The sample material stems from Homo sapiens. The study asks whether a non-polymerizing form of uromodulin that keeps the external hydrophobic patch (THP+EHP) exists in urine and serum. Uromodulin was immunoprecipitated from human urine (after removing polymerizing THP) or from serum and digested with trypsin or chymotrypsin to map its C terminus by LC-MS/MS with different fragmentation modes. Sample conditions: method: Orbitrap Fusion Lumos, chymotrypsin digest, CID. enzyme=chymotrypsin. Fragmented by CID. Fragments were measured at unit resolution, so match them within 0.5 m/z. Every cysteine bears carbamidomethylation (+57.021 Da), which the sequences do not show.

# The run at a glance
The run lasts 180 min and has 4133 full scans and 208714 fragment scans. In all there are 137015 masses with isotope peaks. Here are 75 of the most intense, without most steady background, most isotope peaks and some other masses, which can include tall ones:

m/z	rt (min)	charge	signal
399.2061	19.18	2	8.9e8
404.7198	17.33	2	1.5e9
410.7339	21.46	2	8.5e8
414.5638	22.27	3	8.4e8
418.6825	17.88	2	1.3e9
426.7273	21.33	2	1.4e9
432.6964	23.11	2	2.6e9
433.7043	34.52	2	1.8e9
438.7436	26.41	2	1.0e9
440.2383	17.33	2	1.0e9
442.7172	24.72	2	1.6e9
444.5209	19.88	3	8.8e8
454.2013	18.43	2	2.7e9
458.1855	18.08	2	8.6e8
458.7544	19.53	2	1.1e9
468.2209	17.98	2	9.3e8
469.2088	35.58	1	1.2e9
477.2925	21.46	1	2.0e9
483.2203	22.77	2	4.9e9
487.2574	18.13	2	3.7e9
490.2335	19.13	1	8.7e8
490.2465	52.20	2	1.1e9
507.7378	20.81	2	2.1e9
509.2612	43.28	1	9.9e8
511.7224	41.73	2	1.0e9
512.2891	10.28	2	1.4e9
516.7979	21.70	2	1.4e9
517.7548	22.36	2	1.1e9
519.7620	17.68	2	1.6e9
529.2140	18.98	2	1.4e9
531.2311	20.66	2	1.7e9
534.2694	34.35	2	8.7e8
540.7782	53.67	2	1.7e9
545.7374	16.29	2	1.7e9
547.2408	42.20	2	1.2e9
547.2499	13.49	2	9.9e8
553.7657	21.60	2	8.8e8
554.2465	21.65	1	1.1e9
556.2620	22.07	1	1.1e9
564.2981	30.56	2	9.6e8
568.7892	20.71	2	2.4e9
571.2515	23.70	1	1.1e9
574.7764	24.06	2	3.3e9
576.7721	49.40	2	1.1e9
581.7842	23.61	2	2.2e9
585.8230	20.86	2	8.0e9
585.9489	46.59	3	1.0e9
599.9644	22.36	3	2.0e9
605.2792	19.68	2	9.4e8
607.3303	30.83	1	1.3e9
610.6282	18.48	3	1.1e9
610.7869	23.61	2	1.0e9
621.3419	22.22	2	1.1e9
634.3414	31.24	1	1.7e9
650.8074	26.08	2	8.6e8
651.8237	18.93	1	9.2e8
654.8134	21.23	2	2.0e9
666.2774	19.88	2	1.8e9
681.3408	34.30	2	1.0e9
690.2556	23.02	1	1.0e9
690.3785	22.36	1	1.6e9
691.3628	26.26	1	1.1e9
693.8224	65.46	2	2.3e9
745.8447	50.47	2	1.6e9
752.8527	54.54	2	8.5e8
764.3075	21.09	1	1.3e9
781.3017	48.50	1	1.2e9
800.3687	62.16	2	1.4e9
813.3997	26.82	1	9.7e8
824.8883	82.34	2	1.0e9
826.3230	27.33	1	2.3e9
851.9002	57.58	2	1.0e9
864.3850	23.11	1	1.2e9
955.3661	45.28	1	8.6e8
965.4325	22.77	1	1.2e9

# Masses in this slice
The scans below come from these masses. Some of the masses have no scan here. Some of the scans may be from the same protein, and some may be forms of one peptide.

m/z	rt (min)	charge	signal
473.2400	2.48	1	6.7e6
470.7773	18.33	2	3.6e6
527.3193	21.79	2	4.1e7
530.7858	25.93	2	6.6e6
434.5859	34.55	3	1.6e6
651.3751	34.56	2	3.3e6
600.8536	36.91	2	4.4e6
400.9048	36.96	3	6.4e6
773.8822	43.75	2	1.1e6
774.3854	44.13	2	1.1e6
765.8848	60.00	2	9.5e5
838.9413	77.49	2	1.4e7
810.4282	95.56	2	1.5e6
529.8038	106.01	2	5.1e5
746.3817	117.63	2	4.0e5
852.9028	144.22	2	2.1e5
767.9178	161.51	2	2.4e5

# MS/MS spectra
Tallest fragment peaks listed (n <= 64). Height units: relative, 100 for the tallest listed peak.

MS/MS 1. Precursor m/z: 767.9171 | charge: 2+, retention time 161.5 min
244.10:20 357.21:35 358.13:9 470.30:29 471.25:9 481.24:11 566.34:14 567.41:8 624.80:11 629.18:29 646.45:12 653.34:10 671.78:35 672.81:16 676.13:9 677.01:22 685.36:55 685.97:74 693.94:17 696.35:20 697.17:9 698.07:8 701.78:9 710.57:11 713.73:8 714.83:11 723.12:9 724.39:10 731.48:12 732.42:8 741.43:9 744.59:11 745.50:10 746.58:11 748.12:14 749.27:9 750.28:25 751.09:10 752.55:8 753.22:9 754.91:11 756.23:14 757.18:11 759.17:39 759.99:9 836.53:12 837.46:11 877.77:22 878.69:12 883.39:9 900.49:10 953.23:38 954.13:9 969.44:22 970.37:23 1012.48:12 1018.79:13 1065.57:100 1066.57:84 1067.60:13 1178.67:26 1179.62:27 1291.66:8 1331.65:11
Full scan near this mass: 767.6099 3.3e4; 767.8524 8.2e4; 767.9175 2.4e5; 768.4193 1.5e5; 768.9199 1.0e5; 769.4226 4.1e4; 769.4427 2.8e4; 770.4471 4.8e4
Assignments: 244.10: b(2); 357.21: b(3); 358.13: b(3) isotope; 470.30: b(4); 471.25: b(4) isotope; 646.45: y(11) 2+; 685.36: b(12) 2+; 710.57: y(12) 2+; 759.17: prec-H2O 2+; 836.53: b(7); 1065.57: y(9); 1066.57: y(9) isotope; 1178.67: y(10); 1291.66: y(11)
Match: DQILPRLGFTDLF (0.99)

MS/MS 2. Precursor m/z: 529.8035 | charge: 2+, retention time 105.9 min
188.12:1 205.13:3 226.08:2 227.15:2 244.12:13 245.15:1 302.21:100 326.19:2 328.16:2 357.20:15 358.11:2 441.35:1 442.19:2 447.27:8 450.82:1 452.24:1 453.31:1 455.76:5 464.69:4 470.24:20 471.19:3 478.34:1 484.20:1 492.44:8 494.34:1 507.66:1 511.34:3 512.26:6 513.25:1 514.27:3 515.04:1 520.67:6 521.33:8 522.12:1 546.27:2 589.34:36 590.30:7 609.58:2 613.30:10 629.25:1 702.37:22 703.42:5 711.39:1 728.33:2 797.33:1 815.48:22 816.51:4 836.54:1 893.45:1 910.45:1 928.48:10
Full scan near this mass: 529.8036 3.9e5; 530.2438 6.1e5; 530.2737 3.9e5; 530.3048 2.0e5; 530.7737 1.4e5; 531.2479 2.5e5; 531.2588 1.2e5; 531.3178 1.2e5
Relative to scan 1, this peptide measures about 476.23 Da lighter. The peaks in common include that scan's b(2), b(3) and b(4). Moved by the same mass, divided by the ion's charge: scan 1's b(12) 2+ to 447.27 (b(8) 2+ here), y(9) to 589.34 (y(5) here), y(10) to 702.37 (y(6) here), y(11) to 815.48 (y(7) here).
Assignments: 205.13: y(2)-H2O; 244.12: b(2); 357.20: b(3); 358.11: b(3) isotope; 447.27: b(8) 2+; 470.24: b(4); 471.19: b(4) isotope; 492.44: y(4); 520.67: prec-H2O 2+; 589.34: y(5); 590.30: y(5) isotope; 702.37: y(6); 703.42: y(6) isotope; 815.48: y(7); 816.51: y(7) isotope
Match: DQILPRLGF (0.99)

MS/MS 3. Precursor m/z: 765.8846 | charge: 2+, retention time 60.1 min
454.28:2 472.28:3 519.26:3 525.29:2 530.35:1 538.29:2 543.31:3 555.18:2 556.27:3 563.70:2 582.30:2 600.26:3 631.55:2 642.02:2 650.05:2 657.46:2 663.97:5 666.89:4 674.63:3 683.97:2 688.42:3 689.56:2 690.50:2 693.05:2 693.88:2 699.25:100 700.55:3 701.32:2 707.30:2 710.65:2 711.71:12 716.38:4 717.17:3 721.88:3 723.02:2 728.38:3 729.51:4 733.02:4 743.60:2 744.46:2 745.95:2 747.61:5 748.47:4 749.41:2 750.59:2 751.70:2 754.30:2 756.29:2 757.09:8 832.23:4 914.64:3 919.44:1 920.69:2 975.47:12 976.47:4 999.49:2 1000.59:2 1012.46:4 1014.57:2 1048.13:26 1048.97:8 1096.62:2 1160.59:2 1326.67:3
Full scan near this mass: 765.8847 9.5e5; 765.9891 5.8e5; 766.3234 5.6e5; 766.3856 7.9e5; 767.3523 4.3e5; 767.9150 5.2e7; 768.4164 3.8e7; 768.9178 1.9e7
Assignments: 519.26: y(4); 538.29: b(6)-H2O; 556.27: b(6); 600.26: y(5)-H2O; 666.89: y(12) 2+; 716.38: y(13) 2+; 975.47: y(8); 976.47: y(8) isotope; 1012.46: b(10); 1326.67: b(13)
Match: VVATGQPEMVKGEW (0.90)

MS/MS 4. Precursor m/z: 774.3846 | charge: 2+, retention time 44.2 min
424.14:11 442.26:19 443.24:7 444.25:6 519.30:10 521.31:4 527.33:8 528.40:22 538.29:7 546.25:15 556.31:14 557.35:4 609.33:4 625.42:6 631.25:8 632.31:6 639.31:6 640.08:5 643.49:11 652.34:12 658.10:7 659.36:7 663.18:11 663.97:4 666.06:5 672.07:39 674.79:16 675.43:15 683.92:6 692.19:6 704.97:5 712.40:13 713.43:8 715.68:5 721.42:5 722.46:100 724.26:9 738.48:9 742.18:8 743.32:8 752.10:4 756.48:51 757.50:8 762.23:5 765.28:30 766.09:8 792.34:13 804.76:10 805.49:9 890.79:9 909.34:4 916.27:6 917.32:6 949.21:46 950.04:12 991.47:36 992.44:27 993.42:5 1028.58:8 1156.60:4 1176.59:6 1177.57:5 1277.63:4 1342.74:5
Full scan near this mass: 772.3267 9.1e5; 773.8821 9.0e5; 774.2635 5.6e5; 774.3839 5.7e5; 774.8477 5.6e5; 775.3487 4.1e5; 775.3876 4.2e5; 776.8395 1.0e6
Assignments: 519.30: y(4); 528.40: a(6); 538.29: b(6)-H2O; 556.31: b(6); 557.35: b(6) isotope; 625.42: a(7); 639.31: y(11) 2+; 672.07: b(13) 2+; 674.79: y(12) 2+; 724.26: y(13) 2+; 991.47: y(8); 992.44: y(8) isotope; 1028.58: b(10); 1156.60: b(11); 1176.59: y(10); 1177.57: y(10) isotope; 1277.63: y(11); 1342.74: b(13)
Match: VVATGQPEM[Oxidation]VKGEW selected as M+1 (0.99)

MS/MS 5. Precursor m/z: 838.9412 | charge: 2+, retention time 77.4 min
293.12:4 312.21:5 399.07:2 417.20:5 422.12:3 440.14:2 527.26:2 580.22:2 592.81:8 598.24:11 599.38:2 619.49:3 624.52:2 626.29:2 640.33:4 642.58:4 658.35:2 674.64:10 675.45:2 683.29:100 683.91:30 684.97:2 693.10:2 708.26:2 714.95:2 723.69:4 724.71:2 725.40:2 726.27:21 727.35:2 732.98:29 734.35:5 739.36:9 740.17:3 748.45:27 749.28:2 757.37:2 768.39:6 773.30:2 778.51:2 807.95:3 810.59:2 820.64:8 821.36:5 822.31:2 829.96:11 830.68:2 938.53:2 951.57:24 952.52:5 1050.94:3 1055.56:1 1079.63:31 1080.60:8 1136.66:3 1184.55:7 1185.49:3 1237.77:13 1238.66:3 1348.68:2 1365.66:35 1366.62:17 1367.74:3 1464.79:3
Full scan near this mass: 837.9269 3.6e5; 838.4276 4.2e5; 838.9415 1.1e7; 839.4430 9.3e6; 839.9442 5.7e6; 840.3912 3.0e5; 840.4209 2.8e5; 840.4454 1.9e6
Assignments: 293.12: y(2)-H2O; 312.21: b(3); 422.12: y(3)-H2O; 440.14: y(3); 580.22: y(5)-H2O; 598.24: y(5); 599.38: y(5) isotope; 683.29: y(12) 2+; 726.27: y(6); 727.35: y(6) isotope; 732.98: y(13) 2+; 739.36: b(7); 740.17: b(7) isotope; 748.45: b(14) 2+; 821.36: y(7)-H2O; 829.96: prec-H2O 2+; 938.53: y(8); 951.57: b(9); 952.52: b(9) isotope; 1079.63: b(10); 1080.60: b(10) isotope; 1136.66: b(11); 1237.77: b(12); 1238.66: b(12) isotope; 1365.66: y(12); 1366.62: y(12) isotope; 1464.79: y(13)
Match: VLVPSKDVLQGTEEY (0.99)

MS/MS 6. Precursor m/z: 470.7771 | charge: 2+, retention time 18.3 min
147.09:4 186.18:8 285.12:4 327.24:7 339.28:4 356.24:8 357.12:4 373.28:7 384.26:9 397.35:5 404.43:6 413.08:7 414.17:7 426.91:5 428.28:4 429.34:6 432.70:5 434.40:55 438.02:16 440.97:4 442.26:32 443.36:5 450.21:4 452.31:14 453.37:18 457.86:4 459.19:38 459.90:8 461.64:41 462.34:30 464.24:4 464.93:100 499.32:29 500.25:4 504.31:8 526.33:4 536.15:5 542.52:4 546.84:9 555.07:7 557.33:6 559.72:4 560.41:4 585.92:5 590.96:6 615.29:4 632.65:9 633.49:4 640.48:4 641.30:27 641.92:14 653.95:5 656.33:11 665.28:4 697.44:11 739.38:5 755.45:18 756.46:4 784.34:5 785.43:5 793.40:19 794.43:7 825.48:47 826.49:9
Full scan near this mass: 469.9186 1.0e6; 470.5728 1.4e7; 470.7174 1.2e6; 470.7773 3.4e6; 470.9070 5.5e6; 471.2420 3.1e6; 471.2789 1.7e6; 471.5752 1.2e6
Assignments: 186.18: b(2); 285.12: b(3); 327.24: y(3)-H2O; 356.24: a(4); 384.26: b(4); 442.26: y(4); 443.36: y(4) isotope; 461.64: prec-H2O 2+; 499.32: b(5); 500.25: b(5) isotope; 557.33: y(5); 656.33: y(6); 697.44: b(7); 755.45: y(7); 756.46: y(7) isotope; 825.48: b(8); 826.49: b(8) isotope
Match: GKVVDPTKP (0.98)

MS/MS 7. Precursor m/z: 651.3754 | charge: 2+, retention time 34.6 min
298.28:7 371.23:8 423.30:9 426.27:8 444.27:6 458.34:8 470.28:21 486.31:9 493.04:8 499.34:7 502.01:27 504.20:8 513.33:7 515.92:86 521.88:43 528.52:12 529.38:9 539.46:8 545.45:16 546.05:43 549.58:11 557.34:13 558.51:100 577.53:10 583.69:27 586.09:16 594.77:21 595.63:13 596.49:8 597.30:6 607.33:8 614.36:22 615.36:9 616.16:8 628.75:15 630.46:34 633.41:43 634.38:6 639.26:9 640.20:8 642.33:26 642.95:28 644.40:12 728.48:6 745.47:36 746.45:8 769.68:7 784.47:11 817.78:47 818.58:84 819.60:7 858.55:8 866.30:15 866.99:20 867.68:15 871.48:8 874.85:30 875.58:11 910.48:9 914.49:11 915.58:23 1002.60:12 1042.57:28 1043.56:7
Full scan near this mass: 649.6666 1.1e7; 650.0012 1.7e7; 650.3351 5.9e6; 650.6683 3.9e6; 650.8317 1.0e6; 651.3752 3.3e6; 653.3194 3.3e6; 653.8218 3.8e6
Assignments: 371.23: y(3)-NH3; 426.27: b(5)-H2O; 444.27: b(5); 499.34: y(4)-NH3; 502.01: y(9) 2+; 521.88: b(10) 2+; 539.46: b(6)-H2O; 557.34: b(6); 558.51: y(10) 2+; 642.33: prec-H2O 2+; 644.40: y(5); 728.48: y(6)-NH3; 745.47: y(6); 746.45: y(6) isotope; 858.55: y(7); 914.49: b(9); 915.58: y(8); 1002.60: y(9); 1042.57: b(10); 1043.56: b(10) isotope
Match: ADLSGITKQQKL (0.99)

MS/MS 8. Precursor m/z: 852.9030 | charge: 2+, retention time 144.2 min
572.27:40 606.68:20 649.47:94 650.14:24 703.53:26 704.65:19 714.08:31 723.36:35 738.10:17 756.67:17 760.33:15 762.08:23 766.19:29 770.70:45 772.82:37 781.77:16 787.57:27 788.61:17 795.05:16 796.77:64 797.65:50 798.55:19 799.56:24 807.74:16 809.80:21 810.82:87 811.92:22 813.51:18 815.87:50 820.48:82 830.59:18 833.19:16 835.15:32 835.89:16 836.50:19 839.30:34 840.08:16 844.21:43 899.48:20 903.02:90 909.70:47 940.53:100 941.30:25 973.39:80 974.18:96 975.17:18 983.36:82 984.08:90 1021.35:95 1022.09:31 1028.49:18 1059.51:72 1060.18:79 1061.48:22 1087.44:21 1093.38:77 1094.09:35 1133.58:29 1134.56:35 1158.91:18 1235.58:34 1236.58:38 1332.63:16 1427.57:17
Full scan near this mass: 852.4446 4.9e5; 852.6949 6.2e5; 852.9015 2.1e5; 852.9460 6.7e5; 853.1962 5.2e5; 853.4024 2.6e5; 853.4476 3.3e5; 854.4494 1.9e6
Assignments: 572.27: b(5); 844.21: prec-H2O 2+; 899.48: b(8); 1028.49: b(9); 1133.58: y(10)
Match: DIDLDPETEQVNGLF (0.30) / anything else (0.70)

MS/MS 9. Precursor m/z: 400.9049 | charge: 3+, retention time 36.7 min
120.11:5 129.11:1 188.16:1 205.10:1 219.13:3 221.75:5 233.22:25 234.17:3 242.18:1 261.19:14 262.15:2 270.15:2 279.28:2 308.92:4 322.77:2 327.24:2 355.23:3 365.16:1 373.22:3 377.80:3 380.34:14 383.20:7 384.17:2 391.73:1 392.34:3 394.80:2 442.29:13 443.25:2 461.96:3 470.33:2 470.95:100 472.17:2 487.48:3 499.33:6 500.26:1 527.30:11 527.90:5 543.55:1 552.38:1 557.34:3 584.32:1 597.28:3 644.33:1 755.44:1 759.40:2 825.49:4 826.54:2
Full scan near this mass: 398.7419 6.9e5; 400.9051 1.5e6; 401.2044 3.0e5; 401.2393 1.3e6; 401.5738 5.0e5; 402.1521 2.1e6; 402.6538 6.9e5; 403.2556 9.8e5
Assignments: 221.75: y(4) 2+; 233.22: a(2); 261.19: b(2); 322.77: b(6) 2+; 327.24: y(3)-H2O; 380.34: b(7) 2+; 442.29: y(4); 443.25: y(4) isotope; 470.95: y(9) 2+; 527.30: y(10) 2+ or b(5)-H2O; 557.34: y(5)
Match: FLGKVVDPTKP (0.99)

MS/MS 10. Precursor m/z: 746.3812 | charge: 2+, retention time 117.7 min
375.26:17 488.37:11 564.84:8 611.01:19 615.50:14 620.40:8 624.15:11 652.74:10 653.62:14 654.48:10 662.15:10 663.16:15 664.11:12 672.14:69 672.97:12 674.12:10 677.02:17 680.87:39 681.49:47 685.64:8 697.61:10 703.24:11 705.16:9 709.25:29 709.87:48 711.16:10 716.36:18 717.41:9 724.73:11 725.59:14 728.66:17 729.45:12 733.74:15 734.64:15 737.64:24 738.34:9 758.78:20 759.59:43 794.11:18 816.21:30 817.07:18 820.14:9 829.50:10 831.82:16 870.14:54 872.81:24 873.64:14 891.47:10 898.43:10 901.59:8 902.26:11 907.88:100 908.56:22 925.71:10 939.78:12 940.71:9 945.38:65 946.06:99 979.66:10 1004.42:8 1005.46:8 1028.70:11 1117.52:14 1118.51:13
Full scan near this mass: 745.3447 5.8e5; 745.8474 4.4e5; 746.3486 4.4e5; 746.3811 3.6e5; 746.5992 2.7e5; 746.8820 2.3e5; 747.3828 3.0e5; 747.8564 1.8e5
Assignments: 375.26: y(3); 488.37: y(4); 663.16: b(6); 680.87: b(12) 2+; 716.36: y(6); 717.41: y(6) isotope; 737.64: prec-H2O 2+; 829.50: y(7); 891.47: b(8); 1004.42: b(9); 1117.52: b(10)
Match: TDTESELDLISRL (0.99)

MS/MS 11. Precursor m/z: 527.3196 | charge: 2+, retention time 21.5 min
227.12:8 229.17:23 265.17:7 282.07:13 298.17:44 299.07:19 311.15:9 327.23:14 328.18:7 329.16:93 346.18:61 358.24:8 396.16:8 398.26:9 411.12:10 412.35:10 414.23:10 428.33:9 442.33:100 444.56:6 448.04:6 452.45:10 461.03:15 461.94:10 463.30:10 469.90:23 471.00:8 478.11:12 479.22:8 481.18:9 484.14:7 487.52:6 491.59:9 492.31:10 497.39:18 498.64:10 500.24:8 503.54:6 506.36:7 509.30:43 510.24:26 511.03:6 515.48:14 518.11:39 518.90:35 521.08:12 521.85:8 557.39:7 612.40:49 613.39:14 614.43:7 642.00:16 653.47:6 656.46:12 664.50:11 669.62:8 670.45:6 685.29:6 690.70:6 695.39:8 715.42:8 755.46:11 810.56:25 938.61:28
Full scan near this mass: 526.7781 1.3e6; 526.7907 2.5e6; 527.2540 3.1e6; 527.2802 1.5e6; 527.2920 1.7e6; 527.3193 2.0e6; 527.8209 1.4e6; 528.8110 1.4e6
Relative to scan 6, the neutral mass is about 113.09 Da heavier. Shared peaks include that scan's y(4), y(5), y(6) and y(7). Moved by the same mass: that scan's b(3) to 398.26 (b(4) here), b(4) to 497.39 (b(5) here), b(5) to 612.40 (b(6) here), b(7) to 810.56 (b(8) here), b(8) to 938.61 (b(9) here).
Assignments: 327.23: y(3)-H2O; 329.16: y(6) 2+; 398.26: b(4); 442.33: y(4); 497.39: b(5); 518.11: prec-H2O 2+; 557.39: y(5); 612.40: b(6); 613.39: b(6) isotope; 656.46: y(6); 755.46: y(7); 810.56: b(8); 938.61: b(9)
Match: LGKVVDPTKP (0.99)

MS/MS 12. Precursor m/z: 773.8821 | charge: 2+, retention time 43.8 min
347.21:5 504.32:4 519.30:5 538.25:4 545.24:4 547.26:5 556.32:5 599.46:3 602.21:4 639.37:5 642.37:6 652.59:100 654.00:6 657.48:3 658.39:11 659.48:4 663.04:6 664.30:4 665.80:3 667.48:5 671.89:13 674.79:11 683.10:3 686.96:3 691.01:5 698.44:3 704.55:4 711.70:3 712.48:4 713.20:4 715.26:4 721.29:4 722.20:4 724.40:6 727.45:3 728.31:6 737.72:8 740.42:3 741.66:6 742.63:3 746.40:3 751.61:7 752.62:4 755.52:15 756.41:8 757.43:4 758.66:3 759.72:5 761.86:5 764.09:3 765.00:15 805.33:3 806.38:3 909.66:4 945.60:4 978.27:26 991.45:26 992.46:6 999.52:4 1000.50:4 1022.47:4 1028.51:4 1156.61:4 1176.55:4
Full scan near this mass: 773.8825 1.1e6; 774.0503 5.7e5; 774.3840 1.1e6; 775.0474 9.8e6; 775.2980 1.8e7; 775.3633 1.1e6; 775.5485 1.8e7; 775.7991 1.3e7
Against scan 3, this peptide measures about 16.00 Da heavier. Shared peaks include scan 3's b(6) and y(4). Shifted by that mass, divided by the ion's charge: that scan's b(10) to 1028.51, y(8) to 991.45, y(12) 2+ to 674.79.
Assignments: 519.30: y(4); 538.25: b(6)-H2O; 556.32: b(6); 671.89: b(13) 2+; 674.79: y(12) 2+; 765.00: prec-H2O 2+; 991.45: y(8); 992.46: y(8) isotope; 1028.51: b(10); 1156.61: b(11); 1176.55: y(10)
Match: VVATGQPEM[Oxidation]VKGEW (0.99)

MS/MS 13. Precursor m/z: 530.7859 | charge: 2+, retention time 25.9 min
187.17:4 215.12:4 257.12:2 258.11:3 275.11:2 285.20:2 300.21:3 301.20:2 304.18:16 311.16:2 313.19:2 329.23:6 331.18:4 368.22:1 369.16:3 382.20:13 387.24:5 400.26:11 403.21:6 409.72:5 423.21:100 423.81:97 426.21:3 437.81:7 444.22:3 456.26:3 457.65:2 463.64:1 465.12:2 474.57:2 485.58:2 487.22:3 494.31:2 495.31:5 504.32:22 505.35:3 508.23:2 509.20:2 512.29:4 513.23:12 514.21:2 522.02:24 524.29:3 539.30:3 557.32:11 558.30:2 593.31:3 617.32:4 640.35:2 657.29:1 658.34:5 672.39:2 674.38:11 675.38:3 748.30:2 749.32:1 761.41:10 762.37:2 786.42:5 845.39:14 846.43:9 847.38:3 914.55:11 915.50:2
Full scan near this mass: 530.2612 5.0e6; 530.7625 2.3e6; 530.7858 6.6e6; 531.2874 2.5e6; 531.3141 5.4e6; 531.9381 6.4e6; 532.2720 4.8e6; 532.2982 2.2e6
Compared with scan 7, this peptide measures about 241.18 Da lighter. The peaks in common include that scan's b(5), b(6) and b(9). Moved by the same mass: that scan's y(5) to 403.21 (y(3) here), y(6) to 504.32 (y(4) here), y(7) to 617.32 (y(5) here), y(8) to 674.38 (y(6) here), y(9) to 761.41 (y(7) here).
Assignments: 187.17: b(2); 257.12: y(2)-H2O; 258.11: y(2)-NH3; 275.11: y(2); 300.21: b(3); 369.16: b(4)-H2O; 387.24: b(4); 403.21: y(3); 426.21: b(5)-H2O; 437.81: y(8) 2+; 444.22: b(5); 487.22: y(4)-NH3; 495.31: y(9) 2+; 504.32: y(4); 505.35: y(4) isotope; 522.02: prec-H2O 2+; 539.30: b(6)-H2O; 557.32: b(6); 558.30: b(6) isotope; 617.32: y(5); 640.35: b(7)-H2O; 658.34: b(7); 674.38: y(6); 675.38: y(6) isotope; 761.41: y(7); 762.37: y(7) isotope; 786.42: b(8); 914.55: b(9); 915.50: b(9) isotope
Match: ADLSGITKQQ (0.99)

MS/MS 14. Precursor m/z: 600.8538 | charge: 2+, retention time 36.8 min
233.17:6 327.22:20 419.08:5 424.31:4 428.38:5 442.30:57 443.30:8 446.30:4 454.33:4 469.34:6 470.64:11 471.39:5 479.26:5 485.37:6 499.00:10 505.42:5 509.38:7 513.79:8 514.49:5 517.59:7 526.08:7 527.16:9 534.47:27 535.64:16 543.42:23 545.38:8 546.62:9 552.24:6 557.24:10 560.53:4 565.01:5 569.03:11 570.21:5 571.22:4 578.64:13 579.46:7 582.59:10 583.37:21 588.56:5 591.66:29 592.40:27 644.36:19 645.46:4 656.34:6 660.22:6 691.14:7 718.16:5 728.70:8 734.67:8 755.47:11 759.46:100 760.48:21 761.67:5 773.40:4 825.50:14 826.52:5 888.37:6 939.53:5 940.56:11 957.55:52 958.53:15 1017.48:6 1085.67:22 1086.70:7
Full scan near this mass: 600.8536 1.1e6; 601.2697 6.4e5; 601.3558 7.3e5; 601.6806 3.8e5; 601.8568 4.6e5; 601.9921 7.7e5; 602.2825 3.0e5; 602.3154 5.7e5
Compared with scan 11, this peptide measures about 147.07 Da heavier. Recurring here: scan 11's y(4), y(5), y(6) and y(7). Shifted by that mass: scan 11's b(4) to 545.38 (b(5) here), b(5) to 644.36 (b(6) here), b(6) to 759.46 (b(7) here), b(8) to 957.55 (b(9) here), b(9) to 1085.67 (b(10) here).
Assignments: 233.17: a(2); 327.22: y(3)-H2O; 424.31: y(4)-H2O; 428.38: b(4)-H2O; 442.30: y(4); 443.30: y(4) isotope; 446.30: b(4); 543.42: b(10) 2+; 545.38: b(5); 557.24: y(5); 591.66: prec-H2O 2+; 644.36: b(6); 645.46: b(6) isotope; 656.34: y(6); 755.47: y(7); 759.46: b(7); 760.48: b(7) isotope; 939.53: b(9)-H2O; 940.56: y(9); 957.55: b(9); 958.53: b(9) isotope; 1085.67: b(10); 1086.70: b(10) isotope
Match: FLGKVVDPTKP (0.99)

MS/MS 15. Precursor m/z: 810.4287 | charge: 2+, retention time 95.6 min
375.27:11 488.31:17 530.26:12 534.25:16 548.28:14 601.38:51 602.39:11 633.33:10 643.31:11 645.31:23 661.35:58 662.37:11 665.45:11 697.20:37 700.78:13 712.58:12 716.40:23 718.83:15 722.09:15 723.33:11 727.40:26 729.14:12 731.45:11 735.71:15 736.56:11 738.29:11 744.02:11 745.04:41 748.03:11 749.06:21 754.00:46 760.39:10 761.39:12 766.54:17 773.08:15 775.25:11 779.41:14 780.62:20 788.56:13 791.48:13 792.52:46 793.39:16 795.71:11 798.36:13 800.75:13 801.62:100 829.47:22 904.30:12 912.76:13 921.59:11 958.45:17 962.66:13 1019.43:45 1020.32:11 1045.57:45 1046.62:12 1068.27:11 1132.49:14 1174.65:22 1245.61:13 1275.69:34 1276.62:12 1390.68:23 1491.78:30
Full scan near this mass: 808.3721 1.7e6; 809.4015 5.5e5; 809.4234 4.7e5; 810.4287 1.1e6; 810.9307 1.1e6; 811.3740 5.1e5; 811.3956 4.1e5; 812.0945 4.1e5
Against scan 10, this peptide measures about 128.10 Da heavier. Recurring here: scan 10's y(3), y(4), y(6) and y(7). Moved by the same mass, divided by the ion's charge: scan 10's b(8) to 1019.43 (b(9) here), b(9) to 1132.49 (b(10) here), b(10) to 1245.61 (b(11) here), b(12) 2+ to 745.04 (b(13) 2+ here).
Assignments: 375.27: y(3); 488.31: y(4); 601.38: y(5); 602.39: y(5) isotope; 645.31: b(6)-NH3; 716.40: y(6); 745.04: b(13) 2+; 801.62: prec-H2O 2+; 829.47: y(7); 904.30: b(8); 958.45: y(8); 1019.43: b(9); 1020.32: b(9) isotope; 1045.57: y(9); 1046.62: y(9) isotope; 1132.49: b(10); 1174.65: y(10); 1245.61: b(11); 1275.69: y(11); 1276.62: y(11) isotope; 1390.68: y(12); 1491.78: y(13)
Match: KTDTESELDLISRL (0.99)

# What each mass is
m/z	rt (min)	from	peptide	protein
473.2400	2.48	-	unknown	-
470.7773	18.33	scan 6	GKVVDPTKP	SERPINA4
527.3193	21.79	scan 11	LGKVVDPTKP	SERPINA4
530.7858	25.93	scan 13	ADLSGITKQQ	SERPINA4
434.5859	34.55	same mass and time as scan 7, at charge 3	ADLSGITKQQKL	SERPINA4
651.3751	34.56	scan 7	ADLSGITKQQKL	SERPINA4
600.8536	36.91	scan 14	FLGKVVDPTKP	SERPINA4
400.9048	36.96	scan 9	FLGKVVDPTKP	SERPINA4
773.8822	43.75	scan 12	VVATGQPEM[Oxidation]VKGEW	MTHFD1
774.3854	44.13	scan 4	VVATGQPEM[Oxidation]VKGEW selected as M+1	MTHFD1
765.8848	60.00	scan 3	VVATGQPEMVKGEW	MTHFD1
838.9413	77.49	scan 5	VLVPSKDVLQGTEEY	-
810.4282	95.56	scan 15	KTDTESELDLISRL	MTHFD1
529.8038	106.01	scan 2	DQILPRLGF	SERPINA4
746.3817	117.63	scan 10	TDTESELDLISRL	MTHFD1
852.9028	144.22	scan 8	DIDLDPETEQVNGLF (only a guess)	MTHFD1, if the peptide is right
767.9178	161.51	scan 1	DQILPRLGFTDLF	SERPINA4

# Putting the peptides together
- Scans 1, 2, 6, 7, 9, 11, 13 and 14: 7 peptides of Kallistatin (SERPINA4, P29622). These scans cover residues 330-342, 346-357 and 417-427 of its 427 residues.
- Scans 3, 4, 10, 12 and 15: 3 peptides of C-1-tetrahydrofolate synthase, cytoplasmic (MTHFD1, P11586). These scans cover residues 213-226 and 760-773 of its 935 residues. Scan 8 may belong here too.